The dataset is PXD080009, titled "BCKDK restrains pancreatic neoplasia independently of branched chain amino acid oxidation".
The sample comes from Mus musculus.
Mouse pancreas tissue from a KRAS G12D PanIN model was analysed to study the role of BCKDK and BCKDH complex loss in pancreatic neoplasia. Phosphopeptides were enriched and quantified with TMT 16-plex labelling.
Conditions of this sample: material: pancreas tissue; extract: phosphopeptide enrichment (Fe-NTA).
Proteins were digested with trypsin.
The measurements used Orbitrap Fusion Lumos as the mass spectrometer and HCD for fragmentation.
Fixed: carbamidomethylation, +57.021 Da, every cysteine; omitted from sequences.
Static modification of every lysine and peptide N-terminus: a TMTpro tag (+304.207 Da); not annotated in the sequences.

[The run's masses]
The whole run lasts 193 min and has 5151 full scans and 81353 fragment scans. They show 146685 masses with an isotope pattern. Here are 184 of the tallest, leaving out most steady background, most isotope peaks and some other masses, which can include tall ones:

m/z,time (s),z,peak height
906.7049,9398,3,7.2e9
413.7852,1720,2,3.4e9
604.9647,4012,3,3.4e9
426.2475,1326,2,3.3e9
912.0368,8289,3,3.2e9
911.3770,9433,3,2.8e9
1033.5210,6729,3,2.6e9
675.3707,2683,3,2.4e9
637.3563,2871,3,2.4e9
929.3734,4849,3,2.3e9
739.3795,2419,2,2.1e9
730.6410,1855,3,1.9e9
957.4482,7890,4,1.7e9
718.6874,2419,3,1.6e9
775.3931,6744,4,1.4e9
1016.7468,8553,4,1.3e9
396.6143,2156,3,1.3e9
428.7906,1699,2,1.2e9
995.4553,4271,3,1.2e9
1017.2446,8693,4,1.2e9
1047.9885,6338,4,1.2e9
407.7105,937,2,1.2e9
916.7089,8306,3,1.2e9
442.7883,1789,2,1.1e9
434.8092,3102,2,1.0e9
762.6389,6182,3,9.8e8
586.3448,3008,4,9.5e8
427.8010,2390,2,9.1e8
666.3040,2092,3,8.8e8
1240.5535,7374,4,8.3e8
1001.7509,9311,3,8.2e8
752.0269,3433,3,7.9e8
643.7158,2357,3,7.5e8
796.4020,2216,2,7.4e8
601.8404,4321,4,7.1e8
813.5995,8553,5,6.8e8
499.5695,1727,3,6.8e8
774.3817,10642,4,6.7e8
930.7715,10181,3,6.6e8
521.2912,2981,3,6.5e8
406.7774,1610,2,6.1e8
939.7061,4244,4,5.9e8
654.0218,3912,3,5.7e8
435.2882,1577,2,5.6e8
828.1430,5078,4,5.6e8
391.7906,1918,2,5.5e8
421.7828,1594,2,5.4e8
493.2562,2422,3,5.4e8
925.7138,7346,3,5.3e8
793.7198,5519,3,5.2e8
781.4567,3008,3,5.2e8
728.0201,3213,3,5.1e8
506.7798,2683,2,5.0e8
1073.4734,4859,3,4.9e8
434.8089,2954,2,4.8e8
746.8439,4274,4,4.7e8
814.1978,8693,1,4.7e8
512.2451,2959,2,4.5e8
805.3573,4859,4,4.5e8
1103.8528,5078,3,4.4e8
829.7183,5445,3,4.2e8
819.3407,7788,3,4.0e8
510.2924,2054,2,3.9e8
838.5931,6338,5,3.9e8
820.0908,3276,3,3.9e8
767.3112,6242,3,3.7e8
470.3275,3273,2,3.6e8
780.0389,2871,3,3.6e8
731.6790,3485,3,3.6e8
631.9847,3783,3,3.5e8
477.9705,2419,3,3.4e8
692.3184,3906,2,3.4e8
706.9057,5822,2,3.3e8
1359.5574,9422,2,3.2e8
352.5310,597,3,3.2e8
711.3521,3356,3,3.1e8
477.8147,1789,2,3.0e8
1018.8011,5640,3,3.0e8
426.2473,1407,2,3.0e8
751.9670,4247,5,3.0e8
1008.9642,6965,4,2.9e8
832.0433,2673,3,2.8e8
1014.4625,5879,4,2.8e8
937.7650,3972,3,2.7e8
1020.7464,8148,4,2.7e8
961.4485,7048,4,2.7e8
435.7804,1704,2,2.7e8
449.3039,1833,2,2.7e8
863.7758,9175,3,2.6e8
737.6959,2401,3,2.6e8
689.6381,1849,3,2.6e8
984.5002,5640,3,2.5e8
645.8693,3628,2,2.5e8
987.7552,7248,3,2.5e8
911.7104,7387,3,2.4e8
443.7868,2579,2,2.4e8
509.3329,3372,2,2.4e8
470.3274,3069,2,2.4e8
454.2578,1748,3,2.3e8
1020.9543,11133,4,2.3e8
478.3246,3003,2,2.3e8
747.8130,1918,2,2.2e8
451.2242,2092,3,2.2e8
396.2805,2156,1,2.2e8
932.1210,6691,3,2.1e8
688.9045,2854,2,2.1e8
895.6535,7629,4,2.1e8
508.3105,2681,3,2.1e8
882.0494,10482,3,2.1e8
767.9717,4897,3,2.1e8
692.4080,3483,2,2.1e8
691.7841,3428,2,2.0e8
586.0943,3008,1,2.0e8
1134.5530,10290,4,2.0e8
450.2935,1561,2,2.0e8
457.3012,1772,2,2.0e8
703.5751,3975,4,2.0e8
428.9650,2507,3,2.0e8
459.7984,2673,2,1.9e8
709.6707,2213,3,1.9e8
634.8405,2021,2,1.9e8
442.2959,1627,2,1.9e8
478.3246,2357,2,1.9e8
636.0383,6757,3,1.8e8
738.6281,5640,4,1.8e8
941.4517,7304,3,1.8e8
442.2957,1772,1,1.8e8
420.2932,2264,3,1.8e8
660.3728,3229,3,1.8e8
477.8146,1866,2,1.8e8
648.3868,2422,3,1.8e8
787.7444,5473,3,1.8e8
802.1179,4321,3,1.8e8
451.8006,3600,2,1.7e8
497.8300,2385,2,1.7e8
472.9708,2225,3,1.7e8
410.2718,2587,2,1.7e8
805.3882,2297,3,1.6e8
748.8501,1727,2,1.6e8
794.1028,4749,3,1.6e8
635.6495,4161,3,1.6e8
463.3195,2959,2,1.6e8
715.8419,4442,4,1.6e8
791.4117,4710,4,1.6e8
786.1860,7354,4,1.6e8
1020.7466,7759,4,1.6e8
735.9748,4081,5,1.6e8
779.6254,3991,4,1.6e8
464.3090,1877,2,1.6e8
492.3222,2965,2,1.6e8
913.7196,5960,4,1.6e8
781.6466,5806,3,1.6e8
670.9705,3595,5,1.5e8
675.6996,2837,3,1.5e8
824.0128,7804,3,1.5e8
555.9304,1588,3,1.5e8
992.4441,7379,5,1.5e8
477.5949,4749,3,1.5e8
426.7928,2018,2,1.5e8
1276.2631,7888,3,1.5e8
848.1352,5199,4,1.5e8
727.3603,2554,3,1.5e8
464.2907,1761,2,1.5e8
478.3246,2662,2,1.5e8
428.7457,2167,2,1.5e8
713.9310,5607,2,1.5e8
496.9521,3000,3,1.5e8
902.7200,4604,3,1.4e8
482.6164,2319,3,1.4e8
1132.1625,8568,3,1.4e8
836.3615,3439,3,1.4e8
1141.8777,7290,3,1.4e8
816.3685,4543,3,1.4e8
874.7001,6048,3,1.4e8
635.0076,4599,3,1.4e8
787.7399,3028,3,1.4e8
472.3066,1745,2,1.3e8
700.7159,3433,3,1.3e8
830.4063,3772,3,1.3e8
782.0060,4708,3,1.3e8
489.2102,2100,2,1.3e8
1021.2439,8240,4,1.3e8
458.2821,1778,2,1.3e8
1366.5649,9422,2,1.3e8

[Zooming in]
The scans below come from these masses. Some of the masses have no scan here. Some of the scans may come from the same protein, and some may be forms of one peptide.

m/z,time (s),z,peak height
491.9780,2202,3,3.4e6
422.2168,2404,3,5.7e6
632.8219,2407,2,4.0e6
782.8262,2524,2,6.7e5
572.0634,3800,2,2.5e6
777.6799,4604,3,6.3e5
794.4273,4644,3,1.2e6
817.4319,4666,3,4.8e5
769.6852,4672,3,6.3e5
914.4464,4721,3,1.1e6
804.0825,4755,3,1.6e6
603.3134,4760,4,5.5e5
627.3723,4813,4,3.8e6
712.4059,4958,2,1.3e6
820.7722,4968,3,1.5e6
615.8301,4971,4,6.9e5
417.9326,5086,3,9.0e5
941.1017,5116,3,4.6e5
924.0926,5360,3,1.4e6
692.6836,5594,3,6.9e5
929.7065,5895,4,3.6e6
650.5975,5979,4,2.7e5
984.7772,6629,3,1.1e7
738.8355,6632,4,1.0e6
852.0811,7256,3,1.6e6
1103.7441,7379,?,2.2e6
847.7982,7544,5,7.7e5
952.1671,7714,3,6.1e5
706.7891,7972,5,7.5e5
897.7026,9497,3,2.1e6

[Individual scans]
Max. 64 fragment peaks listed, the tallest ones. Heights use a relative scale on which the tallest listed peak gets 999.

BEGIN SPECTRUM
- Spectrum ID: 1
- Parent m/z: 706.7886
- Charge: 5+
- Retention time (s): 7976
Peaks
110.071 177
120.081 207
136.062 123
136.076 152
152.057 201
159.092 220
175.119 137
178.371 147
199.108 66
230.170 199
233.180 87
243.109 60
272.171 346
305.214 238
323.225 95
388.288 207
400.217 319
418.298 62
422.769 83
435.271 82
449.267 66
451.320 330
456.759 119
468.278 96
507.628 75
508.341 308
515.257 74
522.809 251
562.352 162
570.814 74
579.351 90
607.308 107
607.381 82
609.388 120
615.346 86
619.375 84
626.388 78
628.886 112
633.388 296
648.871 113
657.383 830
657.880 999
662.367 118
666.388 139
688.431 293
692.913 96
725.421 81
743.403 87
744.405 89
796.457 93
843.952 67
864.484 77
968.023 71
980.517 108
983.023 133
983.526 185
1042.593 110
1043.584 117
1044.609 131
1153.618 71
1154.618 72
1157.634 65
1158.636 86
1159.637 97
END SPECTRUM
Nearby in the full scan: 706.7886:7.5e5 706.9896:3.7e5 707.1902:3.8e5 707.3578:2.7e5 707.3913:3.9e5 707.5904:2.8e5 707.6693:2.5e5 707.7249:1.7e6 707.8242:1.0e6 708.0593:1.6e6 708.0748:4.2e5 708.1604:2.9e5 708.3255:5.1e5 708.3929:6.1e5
Labelled peaks: 175.119 [y1 +R] | 515.257 [y4 +PQD] | 1044.609 [y6 +PK] | 522.809 [y6++] | 579.351 [y7++ +L] | 628.886 [y8++ +V] | 692.913 [y9++ +Q] | 864.484 [y12++ +DDL] | 449.267 [b2 +SG] | 562.352 [b3 +L] | 633.388 [b4 +A] | 626.388 [b6++ +WK] | 725.421 [b8-H3PO4++] | 796.457 [b10-H3PO4++] | 968.023 [b13-H3PO4++] | 159.092 [W immonium] | 305.214 [cleaved tag]
Suggested sequence: SGLAWKS[Phospho]EAALDDLQVLPKPQDR
Match confidence: 0.99
From: Capping protein inhibiting regulator of actin like (Cracdl, E9Q3M9)

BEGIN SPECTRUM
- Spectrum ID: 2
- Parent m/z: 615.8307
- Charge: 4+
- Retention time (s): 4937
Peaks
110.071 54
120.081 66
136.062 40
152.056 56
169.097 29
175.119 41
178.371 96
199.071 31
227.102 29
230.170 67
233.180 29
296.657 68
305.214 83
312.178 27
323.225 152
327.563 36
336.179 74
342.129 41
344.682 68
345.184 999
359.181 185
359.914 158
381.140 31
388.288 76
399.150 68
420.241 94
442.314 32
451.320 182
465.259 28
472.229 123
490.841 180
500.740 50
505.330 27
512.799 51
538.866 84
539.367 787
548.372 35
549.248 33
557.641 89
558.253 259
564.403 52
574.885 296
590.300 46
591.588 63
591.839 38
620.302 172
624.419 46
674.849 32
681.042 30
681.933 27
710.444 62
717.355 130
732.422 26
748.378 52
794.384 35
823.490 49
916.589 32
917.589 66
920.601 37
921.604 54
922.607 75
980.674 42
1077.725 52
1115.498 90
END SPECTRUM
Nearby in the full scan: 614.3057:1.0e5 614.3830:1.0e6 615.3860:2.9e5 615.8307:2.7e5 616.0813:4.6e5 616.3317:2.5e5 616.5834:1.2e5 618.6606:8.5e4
Labelled peaks: 451.320 [y1 +K] | 442.314 [y2++ +K] | 980.674 [y3 +P] | 490.841 [y3++] | 327.563 [y3+++] | 1077.725 [y4 +P] | 539.367 [y4++] | 359.914 [y4+++] | 574.885 [y5++ +A] | 624.419 [y6++ +V] | 681.933 [y7++ +D] | 710.444 [y8++ +G] | 823.490 [y10++ +PE] | 420.241 [b1 +D] | 620.302 [b3-H3PO4] | 717.355 [b4-H3PO4] | 1115.498 [b8-H3PO4] | 399.150 [int. PEGD] | 305.214 [cleaved tag]
Suggested sequence: DMS[Phospho]PPEGDVAPPKK
Match confidence: 0.99
From: Capping protein inhibiting regulator of actin like (Cracdl, E9Q3M9)

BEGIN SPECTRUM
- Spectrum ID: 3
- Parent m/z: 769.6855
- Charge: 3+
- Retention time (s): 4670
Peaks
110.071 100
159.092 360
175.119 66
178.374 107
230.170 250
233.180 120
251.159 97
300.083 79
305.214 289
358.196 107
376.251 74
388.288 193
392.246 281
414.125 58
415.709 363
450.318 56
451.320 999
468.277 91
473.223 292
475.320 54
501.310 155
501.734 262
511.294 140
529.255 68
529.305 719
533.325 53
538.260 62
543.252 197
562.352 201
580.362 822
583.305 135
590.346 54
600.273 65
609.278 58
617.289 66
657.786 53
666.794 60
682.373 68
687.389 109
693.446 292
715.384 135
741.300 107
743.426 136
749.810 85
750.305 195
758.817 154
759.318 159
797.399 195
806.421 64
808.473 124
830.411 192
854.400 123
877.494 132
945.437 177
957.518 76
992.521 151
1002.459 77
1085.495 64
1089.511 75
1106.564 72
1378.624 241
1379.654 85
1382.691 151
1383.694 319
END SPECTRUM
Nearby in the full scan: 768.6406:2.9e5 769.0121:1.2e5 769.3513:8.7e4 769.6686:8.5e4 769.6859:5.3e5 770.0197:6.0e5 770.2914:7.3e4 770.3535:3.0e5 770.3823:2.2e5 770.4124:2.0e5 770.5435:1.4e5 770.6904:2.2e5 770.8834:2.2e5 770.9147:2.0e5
Labelled peaks: 451.320 [y1 +K] | 580.362 [y2 +E] | 693.446 [y3 +L] | 808.473 [y4 +D] | 392.246 [b1 +S] | 529.305 [b2 +H] | 715.384 [b3 +W] | 358.196 [b3++] | 830.411 [b4 +D] | 415.709 [b4++] | 945.437 [b5 +D] | 473.223 [b5++] | 1002.459 [b6 +G] | 501.734 [b6++] | 609.278 [b8++ +TN] | 666.794 [b9++ +D] | 562.352 [y2-H2O] | 877.494 [y5-H3PO4] | 992.521 [y6-H3PO4] | 1106.564 [y7-H3PO4] | 1379.654 [y10-H3PO4] | 511.294 [b2-H2O] | 1085.495 [b7-H2O] | 543.252 [b7-H2O++] | 600.273 [b8-H2O++] | 657.786 [b9-H2O++] | 758.817 [b11-H3PO4++] | 501.310 [a2] | 687.389 [a3] | 110.071 [H immonium] | 159.092 [W immonium] | 305.214 [cleaved tag] | 759.318 [b11-H3PO4++ iso1]
Suggested sequence: SHWDDGTNDS[Phospho]DLEK
Match confidence: 0.95
From: Microtubule-associated protein 1A (Map1a, Q9QYR6)

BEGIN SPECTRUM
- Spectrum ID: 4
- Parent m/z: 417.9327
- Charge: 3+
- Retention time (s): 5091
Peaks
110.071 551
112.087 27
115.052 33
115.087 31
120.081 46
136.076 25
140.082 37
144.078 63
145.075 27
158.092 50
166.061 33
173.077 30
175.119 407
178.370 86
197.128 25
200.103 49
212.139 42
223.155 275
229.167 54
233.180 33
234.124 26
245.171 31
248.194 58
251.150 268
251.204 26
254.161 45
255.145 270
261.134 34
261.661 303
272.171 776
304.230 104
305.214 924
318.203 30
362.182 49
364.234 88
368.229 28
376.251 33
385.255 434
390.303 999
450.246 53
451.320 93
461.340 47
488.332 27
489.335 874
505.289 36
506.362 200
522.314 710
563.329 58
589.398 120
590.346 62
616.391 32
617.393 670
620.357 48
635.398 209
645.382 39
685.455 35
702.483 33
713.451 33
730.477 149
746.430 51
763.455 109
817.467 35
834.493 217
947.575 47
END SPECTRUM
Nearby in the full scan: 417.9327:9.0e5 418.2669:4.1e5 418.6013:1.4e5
Labelled peaks: 175.119 [y1 +R] | 272.171 [y2 +P] | 385.255 [y3 +I] | 522.314 [y4 +H] | 261.661 [y4++] | 635.398 [y5 +I] | 318.203 [y5++] | 763.455 [y6 +Q] | 834.493 [y7 +A] | 489.335 [b2 +LA] | 617.393 [b3 +Q] | 730.477 [b4 +I] | 158.092 [y1-NH3] | 254.161 [y2-H2O] | 255.145 [y2-NH3] | 368.229 [y3-NH3] | 505.289 [y4-NH3] | 746.430 [y6-NH3] | 817.467 [y7-NH3] | 713.451 [b4-NH3] | 390.303 [a1] | 461.340 [a2] | 589.398 [a3] | 702.483 [a4] | 200.103 [int. AQ] | 223.155 [int. IH-CO] | 251.150 [int. IH] | 364.234 [int. IHI] | 450.246 [int. AQIH] | 110.071 [H immonium] | 112.087 [R-NH3 immonium] | 305.214 [cleaved tag]
Suggested sequence: LAQIHIPR
Match confidence: 0.99
From: Alpha-1-antitrypsin 1-5 (Serpina1e, Q00898)

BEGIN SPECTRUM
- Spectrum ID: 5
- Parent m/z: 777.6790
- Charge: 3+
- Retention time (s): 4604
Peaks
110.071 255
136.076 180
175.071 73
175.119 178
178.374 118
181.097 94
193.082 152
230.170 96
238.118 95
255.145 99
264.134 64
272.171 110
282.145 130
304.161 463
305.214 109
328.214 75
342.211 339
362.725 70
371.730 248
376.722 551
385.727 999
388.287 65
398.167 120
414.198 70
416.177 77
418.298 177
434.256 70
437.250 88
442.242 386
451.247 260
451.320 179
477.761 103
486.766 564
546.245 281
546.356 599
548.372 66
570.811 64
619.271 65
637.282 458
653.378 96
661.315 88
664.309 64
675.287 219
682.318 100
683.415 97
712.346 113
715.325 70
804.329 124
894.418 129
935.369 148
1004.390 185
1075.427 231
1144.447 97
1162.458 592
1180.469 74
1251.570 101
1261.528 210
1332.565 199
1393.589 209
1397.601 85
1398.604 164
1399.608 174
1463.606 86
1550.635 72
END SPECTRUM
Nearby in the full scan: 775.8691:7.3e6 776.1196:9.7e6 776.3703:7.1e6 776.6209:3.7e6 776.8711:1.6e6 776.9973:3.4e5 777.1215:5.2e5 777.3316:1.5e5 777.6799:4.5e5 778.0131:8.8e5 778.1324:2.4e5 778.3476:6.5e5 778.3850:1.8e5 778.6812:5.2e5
Labelled peaks: 175.119 [y1 +R] | 272.171 [y2 +P] | 546.245 [y5 +GGC] | 675.287 [y6 +E] | 804.329 [y7 +E] | 935.369 [y8 +M] | 418.298 [b1 +L] | 546.356 [b2 +Q] | 683.415 [b3 +H] | 342.211 [b3++] | 385.727 [b4++ +S] | 451.247 [b5++ +M] | 486.766 [b6++ +A] | 255.145 [y2-NH3] | 1004.390 [y9-H3PO4] | 1075.427 [y10-H3PO4] | 1162.458 [y11-H3PO4] | 1261.528 [y12-H3PO4] | 1332.565 [y13-H3PO4] | 1463.606 [y14-H3PO4] | 1550.635 [y15-H3PO4] | 376.722 [b4-H2O++] | 442.242 [b5-H2O++] | 477.761 [b6-H2O++] | 570.811 [b8-H2O++] | 110.071 [H immonium] | 305.214 [cleaved tag]
Suggested sequence: LQHSMAVSAS[Phospho]MEEGGCPR
Match confidence: 0.95
From: Capping protein inhibiting regulator of actin like (Cracdl, E9Q3M9)

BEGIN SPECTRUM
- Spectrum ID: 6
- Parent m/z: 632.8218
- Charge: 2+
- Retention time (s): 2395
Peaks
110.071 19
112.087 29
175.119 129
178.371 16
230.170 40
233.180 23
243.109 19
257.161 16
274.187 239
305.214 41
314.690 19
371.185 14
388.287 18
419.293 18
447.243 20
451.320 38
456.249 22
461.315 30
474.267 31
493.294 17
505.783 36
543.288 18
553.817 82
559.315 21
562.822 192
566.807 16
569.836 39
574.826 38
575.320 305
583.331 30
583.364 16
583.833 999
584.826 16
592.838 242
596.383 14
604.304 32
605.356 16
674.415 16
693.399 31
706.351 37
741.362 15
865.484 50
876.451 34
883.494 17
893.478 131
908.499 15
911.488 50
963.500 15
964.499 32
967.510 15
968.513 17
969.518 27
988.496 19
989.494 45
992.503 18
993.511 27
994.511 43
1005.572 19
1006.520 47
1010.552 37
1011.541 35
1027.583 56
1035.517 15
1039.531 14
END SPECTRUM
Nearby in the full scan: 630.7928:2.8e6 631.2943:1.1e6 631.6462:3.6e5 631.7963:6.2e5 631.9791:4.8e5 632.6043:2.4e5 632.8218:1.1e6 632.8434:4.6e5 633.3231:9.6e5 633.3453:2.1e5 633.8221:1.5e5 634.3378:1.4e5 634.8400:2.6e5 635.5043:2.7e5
Labelled peaks: 175.119 [y1 +R] | 274.187 [y2 +V] | 474.267 [y4 +AE] | 461.315 [b1 +R] | 257.161 [y2-NH3] | 456.249 [y4-H2O] | 543.288 [y5-H3PO4] | 706.351 [y6-H3PO4] | 693.399 [b3-H3PO4] | 893.478 [b5-H3PO4] | 447.243 [b5-H3PO4++] | 596.383 [a2] | 583.833 [precursor-H3PO4++] | 112.087 [R-NH3 immonium] | 305.214 [cleaved tag]
Suggested sequence: RYS[Phospho]AEVR
Match confidence: 0.98
From: Capping protein inhibiting regulator of actin like (Cracdl, E9Q3M9)

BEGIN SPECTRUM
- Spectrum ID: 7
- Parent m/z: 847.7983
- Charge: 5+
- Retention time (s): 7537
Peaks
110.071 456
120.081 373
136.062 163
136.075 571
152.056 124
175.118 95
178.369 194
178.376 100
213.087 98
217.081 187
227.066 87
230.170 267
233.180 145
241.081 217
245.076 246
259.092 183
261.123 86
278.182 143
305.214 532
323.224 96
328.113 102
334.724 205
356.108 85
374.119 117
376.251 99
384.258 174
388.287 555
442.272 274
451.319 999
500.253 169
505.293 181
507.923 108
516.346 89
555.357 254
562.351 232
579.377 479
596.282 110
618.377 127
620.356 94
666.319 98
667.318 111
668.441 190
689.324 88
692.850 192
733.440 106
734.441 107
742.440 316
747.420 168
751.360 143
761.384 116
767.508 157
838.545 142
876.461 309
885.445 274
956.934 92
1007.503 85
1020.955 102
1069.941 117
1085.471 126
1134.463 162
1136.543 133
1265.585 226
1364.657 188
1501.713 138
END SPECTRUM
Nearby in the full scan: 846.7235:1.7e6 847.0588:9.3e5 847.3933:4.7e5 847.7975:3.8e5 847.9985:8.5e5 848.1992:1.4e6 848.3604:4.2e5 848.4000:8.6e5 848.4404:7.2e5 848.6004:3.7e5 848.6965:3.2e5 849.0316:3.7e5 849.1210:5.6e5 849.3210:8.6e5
Labelled peaks: 451.319 [y1 +K] | 579.377 [y2 +Q] | 742.440 [y3 +Y] | 376.251 [b1 +A] | 505.293 [b2 +E] | 618.377 [b3 +L] | 747.420 [b4 +E] | 876.461 [b5 +E] | 1007.503 [b6 +M] | 1136.543 [b7 +E] | 1265.585 [b8 +E] | 1364.657 [b9 +V] | 1501.713 [b10 +H] | 751.360 [b10++] | 1069.941 [b15++] | 1134.463 [b16++ +E] | 562.351 [y2-NH3] | 1020.955 [b15-H3PO4++] | 1085.471 [b16-H3PO4++] | 217.081 [int. ES] | 227.066 [int. DE-H2O] | 241.081 [int. EE-H2O] | 245.076 [int. DE] | 259.092 [int. EE] | 356.108 [int. DEE-H2O] | 374.119 [int. DEE] | 110.071 [H immonium] | 120.081 [F immonium] | 136.075 [Y immonium] | 305.214 [cleaved tag]
Suggested sequence: AELEEMEEVHPS[Phospho]DEEEEETKAESFYQK
Match confidence: 0.95
From: Microtubule-associated protein 1A (Map1a, Q9QYR6)

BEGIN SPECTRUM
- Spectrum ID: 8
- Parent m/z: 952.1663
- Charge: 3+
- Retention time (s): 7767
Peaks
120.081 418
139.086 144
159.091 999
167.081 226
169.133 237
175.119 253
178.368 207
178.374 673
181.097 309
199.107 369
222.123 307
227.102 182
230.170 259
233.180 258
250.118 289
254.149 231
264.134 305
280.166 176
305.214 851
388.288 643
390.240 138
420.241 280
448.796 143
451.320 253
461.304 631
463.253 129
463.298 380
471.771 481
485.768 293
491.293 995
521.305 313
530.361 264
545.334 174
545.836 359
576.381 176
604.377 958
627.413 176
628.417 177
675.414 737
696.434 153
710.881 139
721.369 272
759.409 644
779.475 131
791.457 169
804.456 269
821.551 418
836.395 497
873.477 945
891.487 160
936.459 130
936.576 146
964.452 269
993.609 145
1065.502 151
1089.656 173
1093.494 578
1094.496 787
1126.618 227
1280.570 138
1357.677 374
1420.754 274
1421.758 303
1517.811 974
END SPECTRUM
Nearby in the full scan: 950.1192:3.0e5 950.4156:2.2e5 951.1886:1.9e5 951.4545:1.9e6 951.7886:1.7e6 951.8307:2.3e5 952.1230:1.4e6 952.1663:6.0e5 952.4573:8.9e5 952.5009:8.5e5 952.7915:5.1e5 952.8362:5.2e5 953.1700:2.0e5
Labelled peaks: 175.119 [y1 +R] | 821.551 [y4 +KLT] | 936.576 [y5 +D] | 1420.754 [y9] | 710.881 [y9++] | 1517.811 [y10 +P] | 759.409 [y10++] | 491.293 [b1 +W] | 604.377 [b2 +L] | 675.414 [b3 +A] | 804.456 [b4 +E] | 873.477 [b5-H3PO4] | 1126.618 [b8-H3PO4] | 463.298 [a1] | 576.381 [a2] | 254.149 [int. PVG] | 159.091 [W immonium] | 305.214 [cleaved tag] | 1421.758 [y9 iso1]
Suggested sequence: WLAES[Phospho]PVGLPPEEEDKLTR
Match confidence: 0.99
From: Microtubule-associated protein 1A (Map1a, Q9QYR6)

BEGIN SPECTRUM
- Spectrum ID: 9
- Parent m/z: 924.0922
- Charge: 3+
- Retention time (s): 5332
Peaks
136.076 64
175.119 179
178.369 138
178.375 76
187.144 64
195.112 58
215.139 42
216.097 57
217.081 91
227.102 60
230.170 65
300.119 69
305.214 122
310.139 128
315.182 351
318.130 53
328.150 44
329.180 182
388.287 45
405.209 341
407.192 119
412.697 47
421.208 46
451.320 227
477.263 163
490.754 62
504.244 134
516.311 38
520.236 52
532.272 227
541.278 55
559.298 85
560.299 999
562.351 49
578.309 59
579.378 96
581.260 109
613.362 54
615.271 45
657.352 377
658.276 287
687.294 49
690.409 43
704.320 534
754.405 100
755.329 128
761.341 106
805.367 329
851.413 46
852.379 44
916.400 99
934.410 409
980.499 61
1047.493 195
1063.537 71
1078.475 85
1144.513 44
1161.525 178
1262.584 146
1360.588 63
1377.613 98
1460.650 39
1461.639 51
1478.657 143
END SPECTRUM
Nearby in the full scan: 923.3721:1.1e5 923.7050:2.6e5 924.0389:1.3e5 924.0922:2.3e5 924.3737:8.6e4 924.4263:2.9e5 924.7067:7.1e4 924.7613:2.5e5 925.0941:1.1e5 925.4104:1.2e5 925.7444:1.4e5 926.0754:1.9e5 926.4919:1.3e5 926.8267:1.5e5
Labelled peaks: 175.119 [y1 +R] | 405.209 [y3 +TE] | 520.236 [y4 +D] | 704.320 [y6 +PS] | 805.367 [y7 +T] | 934.410 [y8 +E] | 1047.493 [y9 +L] | 1262.584 [y11 +TN] | 1377.613 [y12 +D] | 1478.657 [y13 +T] | 477.263 [b2 +GD] | 658.276 [b3 +T[Phospho]] | 755.329 [b4 +P] | 852.379 [b5 +P] | 1078.475 [b7 +PE] | 687.294 [y6-NH3] | 916.400 [y8-H2O] | 1144.513 [y10-NH3] | 1360.588 [y12-NH3] | 1460.650 [y13-H2O] | 1461.639 [y13-NH3] | 560.299 [b3-H3PO4] | 657.352 [b4-H3PO4] | 754.405 [b5-H3PO4] | 980.499 [b7-H3PO4] | 187.144 [int. TI-CO] | 195.112 [int. PP] | 215.139 [int. TI] | 216.097 [int. TN] | 217.081 [int. TD] | 227.102 [int. PE] | 300.119 [int. PSD] | 310.139 [int. PET-H2O] | 318.130 [int. TDT] | 328.150 [int. PET] | 329.180 [int. TNL] | 421.208 [int. PPPE] | 305.214 [cleaved tag]
Suggested sequence: GDT[Phospho]PPPETITDTNLETPSDTER
Match confidence: 0.99
From: Capping protein inhibiting regulator of actin like (Cracdl, E9Q3M9)

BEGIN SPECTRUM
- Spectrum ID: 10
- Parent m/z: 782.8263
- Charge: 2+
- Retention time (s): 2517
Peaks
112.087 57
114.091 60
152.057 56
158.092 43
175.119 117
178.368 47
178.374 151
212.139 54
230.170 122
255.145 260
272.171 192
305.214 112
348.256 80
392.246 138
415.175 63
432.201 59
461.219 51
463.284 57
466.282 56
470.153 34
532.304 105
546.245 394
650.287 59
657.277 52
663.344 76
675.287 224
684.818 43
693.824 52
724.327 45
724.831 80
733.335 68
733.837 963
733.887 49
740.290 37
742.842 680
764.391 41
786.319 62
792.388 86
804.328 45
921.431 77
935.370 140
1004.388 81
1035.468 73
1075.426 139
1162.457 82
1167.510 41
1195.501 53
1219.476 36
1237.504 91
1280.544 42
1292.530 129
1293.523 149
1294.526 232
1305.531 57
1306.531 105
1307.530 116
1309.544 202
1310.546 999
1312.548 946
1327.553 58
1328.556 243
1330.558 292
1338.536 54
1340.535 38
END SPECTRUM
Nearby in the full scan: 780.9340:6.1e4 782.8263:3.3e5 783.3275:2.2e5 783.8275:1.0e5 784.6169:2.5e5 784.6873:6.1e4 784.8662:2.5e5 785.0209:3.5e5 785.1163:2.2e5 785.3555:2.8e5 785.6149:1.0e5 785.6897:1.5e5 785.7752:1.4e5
Compared with scan 5, the neutral mass is about 766.38 Da lighter. Shared peaks include that scan's y1, y2, y5, y6, y7 and y8.
Labelled peaks: 175.119 [y1 +R] | 272.171 [y2 +P] | 432.201 [y3 +C] | 546.245 [y5 +GG] | 675.287 [y6 +E] | 804.328 [y7 +E] | 935.370 [y8 +M] | 392.246 [b1 +S] | 463.284 [b2 +A] | 158.092 [y1-NH3] | 255.145 [y2-NH3] | 415.175 [y3-NH3] | 657.277 [y6-H2O] | 786.319 [y7-H2O] | 1004.388 [y9-H3PO4] | 1075.426 [y10-H3PO4] | 532.304 [b3-H3PO4] | 663.344 [b4-H3PO4] | 792.388 [b5-H3PO4] | 921.431 [b6-H3PO4] | 1035.468 [b8-H3PO4] | 1195.501 [b9-H3PO4] | 733.837 [precursor-H3PO4++] | 112.087 [R-NH3 immonium] | 305.214 [cleaved tag]
Suggested sequence: SAS[Phospho]MEEGGCPR
Match confidence: 0.99
From: Capping protein inhibiting regulator of actin like (Cracdl, E9Q3M9)

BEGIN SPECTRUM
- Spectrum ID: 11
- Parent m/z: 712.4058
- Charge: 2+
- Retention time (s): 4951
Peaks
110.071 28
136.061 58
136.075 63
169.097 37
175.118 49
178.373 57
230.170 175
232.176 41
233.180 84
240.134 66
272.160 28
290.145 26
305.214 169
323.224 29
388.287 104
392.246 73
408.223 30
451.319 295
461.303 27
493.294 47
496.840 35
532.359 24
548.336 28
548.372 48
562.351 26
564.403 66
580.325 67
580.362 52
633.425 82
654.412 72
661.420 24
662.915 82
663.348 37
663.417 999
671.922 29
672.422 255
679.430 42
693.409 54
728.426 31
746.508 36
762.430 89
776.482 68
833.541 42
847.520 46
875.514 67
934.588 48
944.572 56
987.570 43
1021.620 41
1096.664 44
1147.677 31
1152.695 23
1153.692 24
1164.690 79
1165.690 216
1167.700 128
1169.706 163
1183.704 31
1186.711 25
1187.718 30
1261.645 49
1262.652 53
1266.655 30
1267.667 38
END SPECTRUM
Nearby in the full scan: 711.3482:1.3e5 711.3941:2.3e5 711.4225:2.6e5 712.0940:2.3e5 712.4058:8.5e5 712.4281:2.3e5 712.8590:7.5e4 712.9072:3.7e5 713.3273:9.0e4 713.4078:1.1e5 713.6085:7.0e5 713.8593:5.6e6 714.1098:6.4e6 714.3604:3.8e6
Labelled peaks: 451.319 [y1 +K] | 564.403 [y2 +L] | 392.246 [b1 +S] | 493.294 [b2 +T] | 580.325 [b3 +S] | 693.409 [b4 +L] | 633.425 [y3-H3PO4] | 746.508 [y4-H3PO4] | 833.541 [y5-H3PO4] | 934.588 [y6-H3PO4] | 762.430 [b5-H3PO4] | 875.514 [b6-H3PO4] | 663.417 [precursor-H3PO4++] | 305.214 [cleaved tag]
Suggested sequence: STSLS[Phospho]LK
Match confidence: 0.99
From: Capping protein inhibiting regulator of actin like (Cracdl, E9Q3M9)

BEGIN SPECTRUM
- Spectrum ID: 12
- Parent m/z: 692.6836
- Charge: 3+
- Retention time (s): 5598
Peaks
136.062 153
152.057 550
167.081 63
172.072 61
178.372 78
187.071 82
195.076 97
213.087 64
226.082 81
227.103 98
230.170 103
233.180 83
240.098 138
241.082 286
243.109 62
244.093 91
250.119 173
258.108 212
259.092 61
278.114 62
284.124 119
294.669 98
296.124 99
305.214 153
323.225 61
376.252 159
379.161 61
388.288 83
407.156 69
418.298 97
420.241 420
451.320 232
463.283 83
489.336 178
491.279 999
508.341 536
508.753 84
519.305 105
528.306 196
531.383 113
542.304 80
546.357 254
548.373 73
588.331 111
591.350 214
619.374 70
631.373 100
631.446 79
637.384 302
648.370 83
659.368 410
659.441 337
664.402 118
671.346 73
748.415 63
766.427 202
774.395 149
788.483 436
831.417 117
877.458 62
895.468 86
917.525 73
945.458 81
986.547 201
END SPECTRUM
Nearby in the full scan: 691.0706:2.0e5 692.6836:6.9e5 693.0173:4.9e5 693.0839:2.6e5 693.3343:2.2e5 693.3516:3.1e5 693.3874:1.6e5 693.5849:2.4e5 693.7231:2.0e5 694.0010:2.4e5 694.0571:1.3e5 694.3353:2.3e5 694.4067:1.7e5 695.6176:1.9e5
Labelled peaks: 451.320 [y1 +K] | 508.341 [y2 +G] | 637.384 [y3 +E] | 766.427 [y4 +E] | 895.468 [y5 +E] | 376.252 [b1 +A] | 489.336 [b2 +L] | 546.357 [b3 +G] | 659.441 [b4 +L] | 788.483 [b5 +E] | 917.525 [b6 +E] | 619.374 [y3-H2O] | 748.415 [y4-H2O] | 877.458 [y5-H2O] | 986.547 [b7-H3PO4] | 631.446 [a4] | 305.214 [cleaved tag]
Suggested sequence: ALGLEES[Phospho]PEEEGK
Match confidence: 0.99
From: Microtubule-associated protein 1A (Map1a, Q9QYR6)

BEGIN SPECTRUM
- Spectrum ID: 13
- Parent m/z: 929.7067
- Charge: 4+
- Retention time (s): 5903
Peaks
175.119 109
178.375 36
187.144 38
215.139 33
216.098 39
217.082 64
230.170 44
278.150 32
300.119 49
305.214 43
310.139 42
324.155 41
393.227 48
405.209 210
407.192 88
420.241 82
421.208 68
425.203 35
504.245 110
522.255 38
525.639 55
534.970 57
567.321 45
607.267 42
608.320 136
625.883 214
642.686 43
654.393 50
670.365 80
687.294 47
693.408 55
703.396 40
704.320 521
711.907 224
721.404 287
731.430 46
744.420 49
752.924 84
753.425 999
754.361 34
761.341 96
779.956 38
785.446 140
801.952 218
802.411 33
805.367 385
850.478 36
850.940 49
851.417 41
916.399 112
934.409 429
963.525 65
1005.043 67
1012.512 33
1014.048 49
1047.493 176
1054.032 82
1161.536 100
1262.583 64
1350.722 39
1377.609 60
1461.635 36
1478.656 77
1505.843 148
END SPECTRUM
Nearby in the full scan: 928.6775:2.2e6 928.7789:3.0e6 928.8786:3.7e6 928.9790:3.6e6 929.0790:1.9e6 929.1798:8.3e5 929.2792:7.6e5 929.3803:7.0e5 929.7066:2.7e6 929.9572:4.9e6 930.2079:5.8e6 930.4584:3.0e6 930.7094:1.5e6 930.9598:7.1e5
Compared with scan 9, this peptide measures about 945.54 Da heavier. The peaks in common include scan 9's y3, y6, y7, y8, y9, y11, y12 and y13.
Labelled peaks: 175.119 [y1 +R] | 405.209 [y3 +TE] | 607.267 [y5 +SD] | 704.320 [y6 +P] | 805.367 [y7 +T] | 934.409 [y8 +E] | 1047.493 [y9 +L] | 1161.536 [y10 +N] | 1262.583 [y11 +T] | 1377.609 [y12 +D] | 1478.656 [y13 +T] | 420.241 [b1 +D] | 608.320 [b3 +TS] | 721.404 [b4 +L] | 625.883 [b6++ +PK] | 654.393 [b7++ +G] | 711.907 [b8++ +D] | 802.411 [b9++ +T[Phospho]] | 850.940 [b10++ +P] | 1012.512 [b13++ +PPE] | 687.294 [y6-NH3] | 916.399 [y8-H2O] | 1461.635 [y13-NH3] | 703.396 [b4-H2O] | 1505.843 [b9-H3PO4] | 753.425 [b9-H3PO4++] | 801.952 [b10-H3PO4++] | 850.478 [b11-H3PO4++] | 963.525 [b13-H3PO4++] | 1014.048 [b14-H3PO4++] | 1054.032 [b14-H2O++] | 693.408 [a4] | 187.144 [int. TI-CO] | 215.139 [int. TI] | 216.098 [int. TN] | 217.082 [int. TD] | 300.119 [int. PSD] | 324.155 [int. PPE] | 421.208 [int. PPPE] | 425.203 [int. PPET] | 522.255 [int. PPPET] | 305.214 [cleaved tag]
Suggested sequence: DTSLPKGDT[Phospho]PPPETITDTNLETPSDTER
Match confidence: 0.99
From: Capping protein inhibiting regulator of actin like (Cracdl, E9Q3M9)

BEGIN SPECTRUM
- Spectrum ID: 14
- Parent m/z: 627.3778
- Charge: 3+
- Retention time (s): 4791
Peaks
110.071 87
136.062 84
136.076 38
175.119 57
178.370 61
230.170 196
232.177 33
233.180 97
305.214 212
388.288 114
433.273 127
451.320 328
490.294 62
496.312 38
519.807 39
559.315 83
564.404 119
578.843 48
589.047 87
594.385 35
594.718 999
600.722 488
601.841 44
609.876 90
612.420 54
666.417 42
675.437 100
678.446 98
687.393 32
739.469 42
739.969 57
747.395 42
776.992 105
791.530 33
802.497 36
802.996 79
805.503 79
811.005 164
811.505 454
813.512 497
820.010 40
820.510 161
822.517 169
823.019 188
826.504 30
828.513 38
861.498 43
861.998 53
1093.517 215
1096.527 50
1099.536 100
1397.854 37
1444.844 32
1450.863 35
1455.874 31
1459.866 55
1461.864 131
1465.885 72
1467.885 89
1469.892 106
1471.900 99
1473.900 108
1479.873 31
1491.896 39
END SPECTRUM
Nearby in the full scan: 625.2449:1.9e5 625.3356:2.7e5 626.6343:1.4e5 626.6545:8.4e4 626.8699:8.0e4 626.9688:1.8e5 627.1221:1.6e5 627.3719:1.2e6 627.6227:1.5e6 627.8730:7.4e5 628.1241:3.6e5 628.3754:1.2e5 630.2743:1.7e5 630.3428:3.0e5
Labelled peaks: 451.320 [y1 +K] | 564.404 [y2 +L] | 678.446 [y3 +N] | 791.530 [y4 +L] | 612.420 [y5++ +K] | 433.273 [b1 +Q] | 490.294 [b2 +G] | 601.841 [b5++ +S[Phospho]KL] | 675.437 [y7-H3PO4++] | 559.315 [b3-H3PO4] | 496.312 [b4-H3PO4++] | 609.876 [b6-H3PO4++] | 666.417 [b7-H3PO4++] | 594.718 [precursor-H3PO4+++] | 305.214 [cleaved tag]
Suggested sequence: QGS[Phospho]KLNLK
Match confidence: 0.99
From: Capping protein inhibiting regulator of actin like (Cracdl, E9Q3M9)

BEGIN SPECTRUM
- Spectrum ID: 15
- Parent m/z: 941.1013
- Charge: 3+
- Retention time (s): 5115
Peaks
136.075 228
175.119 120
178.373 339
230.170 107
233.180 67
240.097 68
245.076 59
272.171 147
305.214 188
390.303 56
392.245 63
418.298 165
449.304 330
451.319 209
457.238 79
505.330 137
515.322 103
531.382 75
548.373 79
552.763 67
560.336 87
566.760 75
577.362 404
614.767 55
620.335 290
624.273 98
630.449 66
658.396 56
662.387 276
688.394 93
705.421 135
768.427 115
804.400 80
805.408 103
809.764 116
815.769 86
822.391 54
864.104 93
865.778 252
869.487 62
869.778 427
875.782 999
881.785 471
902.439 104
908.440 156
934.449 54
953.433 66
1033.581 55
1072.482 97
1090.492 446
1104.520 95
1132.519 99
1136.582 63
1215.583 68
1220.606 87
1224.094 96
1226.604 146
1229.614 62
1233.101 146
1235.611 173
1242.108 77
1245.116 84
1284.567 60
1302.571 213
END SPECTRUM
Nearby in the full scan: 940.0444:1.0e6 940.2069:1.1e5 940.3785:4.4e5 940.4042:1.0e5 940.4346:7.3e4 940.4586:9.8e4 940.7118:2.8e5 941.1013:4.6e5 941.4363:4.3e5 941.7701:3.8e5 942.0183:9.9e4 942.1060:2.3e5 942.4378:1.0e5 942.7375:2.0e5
Labelled peaks: 175.119 [y1 +R] | 620.335 [y6] | 822.391 [y8 +SD] | 953.433 [y9 +M] | 1090.492 [y10 +H] | 1302.571 [y12 +PD] | 418.298 [b1 +I] | 531.382 [b2 +L] | 630.449 [b3 +V] | 1072.482 [y10-H2O] | 1284.567 [y12-H2O] | 515.322 [b7-H3PO4++] | 390.303 [a1] | 908.440 [precursor-H3PO4+++] | 305.214 [cleaved tag]
Suggested sequence: ILVS[Phospho]SSRPQS[Phospho]PDHMSDASISSR
Match confidence: 0.35
Other possibilities: ILVSSS[Phospho]RPQS[Phospho]PDHMSDASISSR, 0.35; ILVSS[Phospho]SRPQS[Phospho]PDHMSDASISSR, 0.20
Positional isomers that this scan does not fully resolve.
From: Capping protein inhibiting regulator of actin like (Cracdl, E9Q3M9)

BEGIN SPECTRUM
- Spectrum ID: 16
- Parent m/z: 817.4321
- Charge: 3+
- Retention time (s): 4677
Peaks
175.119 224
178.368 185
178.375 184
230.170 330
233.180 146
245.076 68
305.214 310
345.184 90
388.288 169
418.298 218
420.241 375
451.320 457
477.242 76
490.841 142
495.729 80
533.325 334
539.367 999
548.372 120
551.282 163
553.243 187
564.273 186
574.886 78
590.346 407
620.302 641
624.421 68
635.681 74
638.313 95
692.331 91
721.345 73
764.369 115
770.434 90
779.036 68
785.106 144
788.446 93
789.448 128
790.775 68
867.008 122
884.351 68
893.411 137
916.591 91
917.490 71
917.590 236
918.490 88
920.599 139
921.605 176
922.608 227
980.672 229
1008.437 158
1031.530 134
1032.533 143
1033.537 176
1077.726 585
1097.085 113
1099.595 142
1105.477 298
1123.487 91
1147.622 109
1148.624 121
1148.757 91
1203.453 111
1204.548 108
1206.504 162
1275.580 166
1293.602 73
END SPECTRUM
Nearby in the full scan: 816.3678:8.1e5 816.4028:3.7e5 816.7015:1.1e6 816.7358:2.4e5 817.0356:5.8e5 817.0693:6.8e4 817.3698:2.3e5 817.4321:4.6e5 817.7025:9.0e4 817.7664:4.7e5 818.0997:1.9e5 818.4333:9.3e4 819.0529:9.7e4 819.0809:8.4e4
Labelled peaks: 451.320 [y1 +K] | 980.672 [y3 +PK] | 490.841 [y3++] | 1077.726 [y4 +P] | 539.367 [y4++] | 1148.757 [y5 +A] | 574.886 [y5++] | 624.421 [y6++ +V] | 867.008 [y11++] | 420.241 [b1 +D] | 551.282 [b2 +M] | 1203.453 [b8] | 620.302 [b3-H3PO4] | 884.351 [b5-H2O] | 1105.477 [b8-H3PO4] | 1204.548 [b9-H3PO4] | 1275.580 [b10-H3PO4] | 305.214 [cleaved tag]
Suggested sequence: DMS[Phospho]PSEGDVAPPKK
Match confidence: 0.95
From: Capping protein inhibiting regulator of actin like (Cracdl, E9Q3M9)

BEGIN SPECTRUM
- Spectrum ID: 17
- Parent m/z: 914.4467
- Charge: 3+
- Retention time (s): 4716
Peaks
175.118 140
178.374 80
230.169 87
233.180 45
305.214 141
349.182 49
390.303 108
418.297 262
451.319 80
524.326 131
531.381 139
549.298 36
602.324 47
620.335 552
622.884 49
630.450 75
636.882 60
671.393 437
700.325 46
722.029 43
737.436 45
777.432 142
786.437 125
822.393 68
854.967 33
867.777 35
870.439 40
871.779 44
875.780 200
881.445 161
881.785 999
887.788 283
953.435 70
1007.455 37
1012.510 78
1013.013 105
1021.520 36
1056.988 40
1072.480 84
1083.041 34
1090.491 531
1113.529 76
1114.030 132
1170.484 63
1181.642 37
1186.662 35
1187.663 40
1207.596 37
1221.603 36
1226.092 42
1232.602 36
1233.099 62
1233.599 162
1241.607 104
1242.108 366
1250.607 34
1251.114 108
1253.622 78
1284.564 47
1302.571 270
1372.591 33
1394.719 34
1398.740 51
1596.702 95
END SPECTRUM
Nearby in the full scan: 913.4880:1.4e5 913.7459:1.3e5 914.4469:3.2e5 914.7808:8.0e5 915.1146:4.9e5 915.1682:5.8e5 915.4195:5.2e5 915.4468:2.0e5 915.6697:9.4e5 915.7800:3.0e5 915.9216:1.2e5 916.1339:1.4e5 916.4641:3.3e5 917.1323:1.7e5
Labelled peaks: 175.118 [y1 +R] | 349.182 [y3 +SS] | 549.298 [y5 +SI] | 620.335 [y6 +A] | 822.393 [y8 +SD] | 953.435 [y9 +M] | 1090.491 [y10 +H] | 1302.571 [y12 +PD] | 418.297 [b1 +I] | 531.381 [b2 +L] | 630.450 [b3 +V] | 524.326 [b7++] | 636.882 [b9++ +PQ] | 602.324 [y6-H2O] | 1072.480 [y10-H2O] | 1284.564 [y12-H2O] | 1596.702 [y15-H3PO4] | 1007.455 [y19-H3PO4++] | 1056.988 [y20-H3PO4++] | 1113.529 [y21-H3PO4++] | 671.393 [b10-H3PO4++] | 777.432 [b12-H3PO4++] | 1012.510 [b16-H3PO4++] | 390.303 [a1] | 881.785 [precursor-H3PO4+++] | 305.214 [cleaved tag] | 1013.013 [b16-H3PO4++ iso1] | 1114.030 [y21-H3PO4++ iso1]
Suggested sequence: ILVSSSRPQS[Phospho]PDHMSDASISSR
Match confidence: 0.99
From: Capping protein inhibiting regulator of actin like (Cracdl, E9Q3M9)

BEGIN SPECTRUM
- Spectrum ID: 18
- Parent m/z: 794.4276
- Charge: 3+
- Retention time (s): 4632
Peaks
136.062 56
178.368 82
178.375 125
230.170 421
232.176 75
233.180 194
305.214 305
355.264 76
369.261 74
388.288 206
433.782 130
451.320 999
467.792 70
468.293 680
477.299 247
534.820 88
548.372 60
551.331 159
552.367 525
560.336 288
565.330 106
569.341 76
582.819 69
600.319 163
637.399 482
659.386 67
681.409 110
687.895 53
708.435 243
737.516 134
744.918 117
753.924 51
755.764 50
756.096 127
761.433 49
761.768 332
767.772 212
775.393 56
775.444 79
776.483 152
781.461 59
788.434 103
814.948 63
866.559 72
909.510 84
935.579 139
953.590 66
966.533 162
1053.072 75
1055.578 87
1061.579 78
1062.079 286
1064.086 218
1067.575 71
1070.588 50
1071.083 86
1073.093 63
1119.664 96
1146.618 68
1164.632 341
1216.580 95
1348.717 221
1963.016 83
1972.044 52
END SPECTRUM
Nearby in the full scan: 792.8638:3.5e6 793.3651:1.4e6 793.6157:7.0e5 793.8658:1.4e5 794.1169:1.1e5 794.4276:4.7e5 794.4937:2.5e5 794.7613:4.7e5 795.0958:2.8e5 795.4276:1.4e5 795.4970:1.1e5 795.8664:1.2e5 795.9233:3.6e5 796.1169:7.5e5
Labelled peaks: 451.320 [y1 +K] | 637.399 [y2 +W] | 708.435 [y3 +A] | 909.510 [y5 +NS] | 966.533 [y6 +G] | 1067.575 [y7 +T] | 1164.632 [y8 +P] | 582.819 [y8++] | 737.516 [b1 +K] | 369.261 [b1++] | 866.559 [b2 +E] | 433.782 [b2++] | 953.590 [b3 +S] | 477.299 [b3++] | 1146.618 [y8-H2O] | 935.579 [b3-H2O] | 468.293 [b3-H2O++] | 1119.664 [b5-H3PO4] | 560.336 [b5-H3PO4++] | 600.319 [b5-H2O++] | 659.386 [b7-H3PO4++] | 687.895 [b8-H3PO4++] | 744.918 [b9-H3PO4++] | 761.768 [precursor-H3PO4+++] | 305.214 [cleaved tag]
Suggested sequence: KESPS[Phospho]PTGNSAWK
Match confidence: 0.65
Other possibilities: KES[Phospho]PSPTGNSAWK, 0.30
Positional isomers that this scan does not fully resolve.
From: Capping protein inhibiting regulator of actin like (Cracdl, E9Q3M9)

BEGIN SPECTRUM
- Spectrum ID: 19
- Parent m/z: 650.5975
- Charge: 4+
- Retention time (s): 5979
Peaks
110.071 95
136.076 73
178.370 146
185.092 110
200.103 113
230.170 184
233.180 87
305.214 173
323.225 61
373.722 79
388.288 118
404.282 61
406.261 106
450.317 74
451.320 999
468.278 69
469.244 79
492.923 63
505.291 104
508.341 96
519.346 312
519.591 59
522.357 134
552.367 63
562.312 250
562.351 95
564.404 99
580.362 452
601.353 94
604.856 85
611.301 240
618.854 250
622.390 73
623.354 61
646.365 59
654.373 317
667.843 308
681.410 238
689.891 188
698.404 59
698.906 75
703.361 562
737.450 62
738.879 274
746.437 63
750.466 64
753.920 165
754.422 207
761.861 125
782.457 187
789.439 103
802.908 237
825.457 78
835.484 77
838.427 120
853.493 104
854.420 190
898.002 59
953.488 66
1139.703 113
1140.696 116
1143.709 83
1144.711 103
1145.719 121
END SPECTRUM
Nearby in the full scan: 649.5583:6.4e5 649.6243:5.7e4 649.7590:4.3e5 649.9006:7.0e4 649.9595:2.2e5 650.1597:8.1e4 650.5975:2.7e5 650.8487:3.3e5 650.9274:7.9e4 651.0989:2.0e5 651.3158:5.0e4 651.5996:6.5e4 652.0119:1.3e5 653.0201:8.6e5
Labelled peaks: 451.320 [y1 +K] | 580.362 [y2 +E] | 681.410 [y3 +T] | 782.457 [y4 +T] | 853.493 [y5 +A] | 562.312 [y8++ +QAA] | 689.891 [y11++ +LAA] | 562.351 [b3 +GIS] | 611.301 [b8++] | 667.843 [b9++ +L] | 703.361 [b10++ +A] | 738.879 [b11++ +A] | 802.908 [b12++ +Q] | 838.427 [b13++ +A] | 835.484 [y5-H2O] | 505.291 [b7-H3PO4++] | 618.854 [b9-H3PO4++] | 654.373 [b10-H3PO4++] | 753.920 [b12-H3PO4++] | 789.439 [b13-H3PO4++] | 200.103 [int. AQ] | 110.071 [H immonium] | 305.214 [cleaved tag] | 754.422 [b12-H3PO4++ iso1]
Suggested sequence: GISLS[Phospho]HQNLAAQAAATTEK
Match confidence: 0.85
Other possibilities: GIS[Phospho]LSHQNLAAQAAATTEK, 0.10
Positional isomers that this scan does not fully resolve.
From: a variant or close relative of Capping protein inhibiting regulator of actin like (Cracdl, E9Q3M9)

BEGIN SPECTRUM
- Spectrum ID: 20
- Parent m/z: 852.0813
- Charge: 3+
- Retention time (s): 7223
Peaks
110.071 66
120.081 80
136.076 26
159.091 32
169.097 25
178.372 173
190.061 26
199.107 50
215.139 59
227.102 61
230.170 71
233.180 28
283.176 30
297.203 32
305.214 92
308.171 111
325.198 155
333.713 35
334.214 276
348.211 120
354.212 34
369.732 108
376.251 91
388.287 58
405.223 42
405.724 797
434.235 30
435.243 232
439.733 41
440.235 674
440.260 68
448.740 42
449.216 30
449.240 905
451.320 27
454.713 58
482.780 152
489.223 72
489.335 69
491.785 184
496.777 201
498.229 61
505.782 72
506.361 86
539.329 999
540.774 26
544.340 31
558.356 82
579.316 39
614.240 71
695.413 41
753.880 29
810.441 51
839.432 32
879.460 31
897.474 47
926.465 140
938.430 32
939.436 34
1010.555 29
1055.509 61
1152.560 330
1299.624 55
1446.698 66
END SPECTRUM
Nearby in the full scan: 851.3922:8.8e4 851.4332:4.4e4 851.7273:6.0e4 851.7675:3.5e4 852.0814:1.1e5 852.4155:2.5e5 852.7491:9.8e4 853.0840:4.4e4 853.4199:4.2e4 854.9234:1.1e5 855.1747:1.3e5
Labelled peaks: 215.139 [y2 +PV] | 539.329 [y5 +PAR] | 839.432 [y8 +GQD] | 926.465 [y9 +S] | 1055.509 [y10 +E] | 1152.560 [y11 +P] | 1299.624 [y12 +F] | 1446.698 [y13 +F] | 376.251 [b1 +A] | 489.335 [b2 +L] | 454.713 [b5++ +S[Phospho]HD] | 498.229 [b6++ +S] | 354.212 [y3-NH3] | 558.356 [b3-H3PO4] | 695.413 [b4-H3PO4] | 348.211 [b4-H3PO4++] | 810.441 [b5-H3PO4] | 405.724 [b5-H3PO4++] | 897.474 [b6-H3PO4] | 449.240 [b6-H3PO4++] | 489.223 [b6-H2O++] | 1010.555 [b7-H3PO4] | 505.782 [b7-H3PO4++] | 579.316 [b8-H3PO4++] | 169.097 [int. PA] | 199.107 [int. PE-CO] | 227.102 [int. PE] | 325.198 [int. PAR] | 614.240 [int. PESGQD] | 110.071 [H immonium] | 120.081 [F immonium] | 305.214 [cleaved tag]
Suggested sequence: ALS[Phospho]HDSIFFPESGQDPARPV
Match confidence: 0.99
From: Capping protein inhibiting regulator of actin like (Cracdl, E9Q3M9)

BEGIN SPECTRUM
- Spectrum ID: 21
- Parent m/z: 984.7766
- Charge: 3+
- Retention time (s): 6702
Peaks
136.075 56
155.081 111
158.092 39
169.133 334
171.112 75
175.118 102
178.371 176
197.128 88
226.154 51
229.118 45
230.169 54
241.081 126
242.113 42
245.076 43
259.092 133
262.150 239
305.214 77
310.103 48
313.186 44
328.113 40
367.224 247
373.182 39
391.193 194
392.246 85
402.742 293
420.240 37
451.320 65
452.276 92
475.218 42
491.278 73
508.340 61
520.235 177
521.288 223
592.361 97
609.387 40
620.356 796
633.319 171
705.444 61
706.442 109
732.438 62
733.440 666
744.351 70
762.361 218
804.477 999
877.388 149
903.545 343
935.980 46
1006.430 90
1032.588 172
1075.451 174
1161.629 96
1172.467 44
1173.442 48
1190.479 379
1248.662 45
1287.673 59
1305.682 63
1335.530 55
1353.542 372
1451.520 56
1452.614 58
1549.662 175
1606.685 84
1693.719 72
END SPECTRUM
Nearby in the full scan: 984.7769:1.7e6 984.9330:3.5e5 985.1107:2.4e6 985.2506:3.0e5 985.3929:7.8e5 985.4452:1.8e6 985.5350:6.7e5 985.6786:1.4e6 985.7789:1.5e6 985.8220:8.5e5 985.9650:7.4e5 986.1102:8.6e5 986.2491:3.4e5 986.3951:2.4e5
Labelled peaks: 175.118 [y1 +R] | 262.150 [y2 +S] | 391.193 [y3 +E] | 520.235 [y4 +E] | 633.319 [y5 +L] | 762.361 [y6 +E] | 877.388 [y7 +D] | 1006.430 [y8 +E] | 1451.520 [y11 +YDS[Phospho]] | 392.246 [b1 +S] | 521.288 [b2 +E] | 620.356 [b3 +V] | 733.440 [b4 +I] | 804.477 [b5 +A] | 903.545 [b6 +V] | 1032.588 [b7 +E] | 1161.629 [b8 +E] | 1248.662 [b9 +S] | 1305.682 [b10 +G] | 158.092 [y1-NH3] | 373.182 [y3-H2O] | 744.351 [y6-H2O] | 1075.451 [y9-H3PO4] | 1190.479 [y10-H3PO4] | 1353.542 [y11-H3PO4] | 1452.614 [y12-H3PO4] | 1549.662 [y13-H3PO4] | 1606.685 [y14-H3PO4] | 1693.719 [y15-H3PO4] | 1287.673 [b10-H2O] | 592.361 [a3] | 705.444 [a4] | 155.081 [int. GP] | 169.133 [int. PV-CO] | 171.112 [int. AV] | 197.128 [int. PV] | 229.118 [int. EV] | 241.081 [int. EE-H2O] | 242.113 [int. SGP] | 245.076 [int. ED] | 259.092 [int. EE] | 475.218 [int. PVYD] | 136.075 [Y immonium] | 305.214 [cleaved tag]
Suggested sequence: SEVIAVEESGPVYDS[Phospho]EDELEESR
Match confidence: 0.99
From: Capping protein inhibiting regulator of actin like (Cracdl, E9Q3M9)

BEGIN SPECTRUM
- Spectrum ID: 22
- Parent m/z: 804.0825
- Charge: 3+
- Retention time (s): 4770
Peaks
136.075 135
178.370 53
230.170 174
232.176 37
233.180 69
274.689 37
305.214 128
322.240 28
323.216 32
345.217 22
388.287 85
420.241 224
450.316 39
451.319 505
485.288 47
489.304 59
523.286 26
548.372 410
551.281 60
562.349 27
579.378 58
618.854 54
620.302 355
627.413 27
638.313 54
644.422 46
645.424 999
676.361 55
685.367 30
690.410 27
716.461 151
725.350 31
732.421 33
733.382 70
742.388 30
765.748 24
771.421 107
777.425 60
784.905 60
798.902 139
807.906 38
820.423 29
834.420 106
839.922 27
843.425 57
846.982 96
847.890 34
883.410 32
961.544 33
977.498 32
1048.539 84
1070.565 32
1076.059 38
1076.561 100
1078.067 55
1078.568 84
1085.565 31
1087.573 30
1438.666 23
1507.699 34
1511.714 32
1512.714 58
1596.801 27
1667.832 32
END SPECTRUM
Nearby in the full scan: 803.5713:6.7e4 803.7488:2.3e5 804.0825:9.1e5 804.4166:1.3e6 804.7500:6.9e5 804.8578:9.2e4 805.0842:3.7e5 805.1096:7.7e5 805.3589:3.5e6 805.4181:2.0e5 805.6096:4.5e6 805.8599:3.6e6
Labelled peaks: 451.319 [y1 +K] | 548.372 [y2 +P] | 274.689 [y2++] | 645.424 [y3 +P] | 323.216 [y3++] | 716.461 [y4 +A] | 961.544 [y6 +NM] | 1076.561 [y7 +D] | 846.982 [y10++ +PSK] | 420.241 [b1 +D] | 551.281 [b2 +M] | 725.350 [b7++] | 847.890 [b9++ +NM] | 883.410 [b10++ +A] | 627.413 [y3-H2O] | 620.302 [b3-H3PO4] | 676.361 [b7-H3PO4++] | 733.382 [b8-H3PO4++] | 1596.801 [b9-H3PO4] | 798.902 [b9-H3PO4++] | 1667.832 [b10-H3PO4] | 834.420 [b10-H3PO4++] | 523.286 [a2] | 771.421 [precursor-H3PO4+++] | 732.421 [int. PSKD] | 977.498 [int. PSKDNM] | 305.214 [cleaved tag]
Suggested sequence: DMS[Phospho]PSKDNMAPPK
Match confidence: 0.95
From: Capping protein inhibiting regulator of actin like (Cracdl, E9Q3M9)

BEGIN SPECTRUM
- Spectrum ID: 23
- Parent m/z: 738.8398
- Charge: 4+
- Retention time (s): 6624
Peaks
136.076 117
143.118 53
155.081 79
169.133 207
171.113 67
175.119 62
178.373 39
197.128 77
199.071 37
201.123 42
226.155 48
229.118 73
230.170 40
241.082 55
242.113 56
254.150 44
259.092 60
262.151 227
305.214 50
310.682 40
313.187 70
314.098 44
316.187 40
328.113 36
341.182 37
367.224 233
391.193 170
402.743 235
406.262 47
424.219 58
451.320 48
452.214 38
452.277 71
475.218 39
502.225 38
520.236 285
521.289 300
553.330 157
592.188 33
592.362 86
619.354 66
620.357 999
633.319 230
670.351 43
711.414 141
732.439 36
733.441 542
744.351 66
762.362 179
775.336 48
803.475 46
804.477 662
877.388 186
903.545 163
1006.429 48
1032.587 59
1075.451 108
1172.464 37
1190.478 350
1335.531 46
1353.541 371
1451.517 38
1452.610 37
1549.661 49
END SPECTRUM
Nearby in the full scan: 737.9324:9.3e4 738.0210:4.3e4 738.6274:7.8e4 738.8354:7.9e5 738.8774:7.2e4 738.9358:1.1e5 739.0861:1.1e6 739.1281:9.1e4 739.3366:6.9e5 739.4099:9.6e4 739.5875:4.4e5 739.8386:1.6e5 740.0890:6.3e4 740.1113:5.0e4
The same neutral mass as scan 21, in a different charge state. Shared peaks include scan 21's y2, y3, y4, y5, y6, y7, y8 and y11.
Labelled peaks: 175.119 [y1 +R] | 262.151 [y2 +S] | 391.193 [y3 +E] | 520.236 [y4 +E] | 633.319 [y5 +L] | 762.362 [y6 +E] | 877.388 [y7 +D] | 1006.429 [y8 +E] | 1451.517 [y11 +YDS[Phospho]] | 521.289 [b2 +SE] | 620.357 [b3 +V] | 733.441 [b4 +I] | 804.477 [b5 +A] | 903.545 [b6 +V] | 1032.587 [b7 +E] | 502.225 [y4-H2O] | 744.351 [y6-H2O] | 1075.451 [y9-H3PO4] | 1190.478 [y10-H3PO4] | 1353.541 [y11-H3PO4] | 1452.610 [y12-H3PO4] | 1549.661 [y13-H3PO4] | 775.336 [y13-H3PO4++] | 592.362 [a3] | 143.118 [int. AV-CO] | 155.081 [int. GP] | 169.133 [int. PV-CO] | 171.113 [int. AV] | 197.128 [int. PV] | 201.123 [int. EV-CO] | 229.118 [int. EV] | 241.082 [int. EE-H2O] | 242.113 [int. SGP] | 254.150 [int. GPV] | 259.092 [int. EE] | 341.182 [int. SGPV] | 475.218 [int. PVYD] | 136.076 [Y immonium] | 305.214 [cleaved tag]
Suggested sequence: SEVIAVEESGPVYDS[Phospho]EDELEESR
Match confidence: 0.90
From: Capping protein inhibiting regulator of actin like (Cracdl, E9Q3M9)

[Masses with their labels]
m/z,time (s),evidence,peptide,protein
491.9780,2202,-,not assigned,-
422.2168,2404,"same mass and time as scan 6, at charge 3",RYS[Phospho]AEVR,Cracdl
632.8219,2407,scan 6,RYS[Phospho]AEVR,Cracdl
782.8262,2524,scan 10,SAS[Phospho]MEEGGCPR,Cracdl
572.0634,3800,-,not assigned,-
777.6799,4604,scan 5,LQHSMAVSAS[Phospho]MEEGGCPR,Cracdl
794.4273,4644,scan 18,KESPS[Phospho]PTGNSAWK (site uncertain),Cracdl
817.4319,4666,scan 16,DMS[Phospho]PSEGDVAPPKK,Cracdl
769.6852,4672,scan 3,SHWDDGTNDS[Phospho]DLEK,Map1a
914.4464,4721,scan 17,ILVSSSRPQS[Phospho]PDHMSDASISSR,Cracdl
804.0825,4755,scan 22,DMS[Phospho]PSKDNMAPPK,Cracdl
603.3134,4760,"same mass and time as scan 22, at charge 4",DMS[Phospho]PSKDNMAPPK,Cracdl
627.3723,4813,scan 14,QGS[Phospho]KLNLK,Cracdl
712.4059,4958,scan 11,STSLS[Phospho]LK,Cracdl
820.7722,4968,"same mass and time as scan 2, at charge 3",DMS[Phospho]PPEGDVAPPKK,Cracdl
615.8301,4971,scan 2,DMS[Phospho]PPEGDVAPPKK,Cracdl
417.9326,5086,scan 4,LAQIHIPR,Serpina1e
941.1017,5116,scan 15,ILVS[Phospho]SSRPQS[Phospho]PDHMSDASISSR (site uncertain),Cracdl
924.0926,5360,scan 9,GDT[Phospho]PPPETITDTNLETPSDTER,Cracdl
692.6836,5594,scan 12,ALGLEES[Phospho]PEEEGK,Map1a
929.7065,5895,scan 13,DTSLPKGDT[Phospho]PPPETITDTNLETPSDTER,Cracdl
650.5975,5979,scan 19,GISLS[Phospho]HQNLAAQAAATTEK (site uncertain),a variant or close relative of Cracdl
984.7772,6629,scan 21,SEVIAVEESGPVYDS[Phospho]EDELEESR,Cracdl
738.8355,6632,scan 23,SEVIAVEESGPVYDS[Phospho]EDELEESR,Cracdl
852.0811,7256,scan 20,ALS[Phospho]HDSIFFPESGQDPARPV,Cracdl
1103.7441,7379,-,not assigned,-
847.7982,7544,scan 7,AELEEMEEVHPS[Phospho]DEEEEETKAESFYQK,Map1a
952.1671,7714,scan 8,WLAES[Phospho]PVGLPPEEEDKLTR,Map1a
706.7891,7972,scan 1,SGLAWKS[Phospho]EAALDDLQVLPKPQDR,Cracdl
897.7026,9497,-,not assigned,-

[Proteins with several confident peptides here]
- Scans 1, 2, 5, 6, 9, 10, 11, 13, 14, 15, 16, 17, 18, 19, 20, 21, 22 and 23: 16 peptides of Capping protein inhibiting regulator of actin like (Cracdl, E9Q3M9) or of its close relatives.
- Scans 3, 7, 8 and 12: 4 peptides of Microtubule-associated protein 1A (Map1a, Q9QYR6). These scans cover residues 656-682, 1600-1612, 1743-1761 and 2073-2086 of its 2776 residues.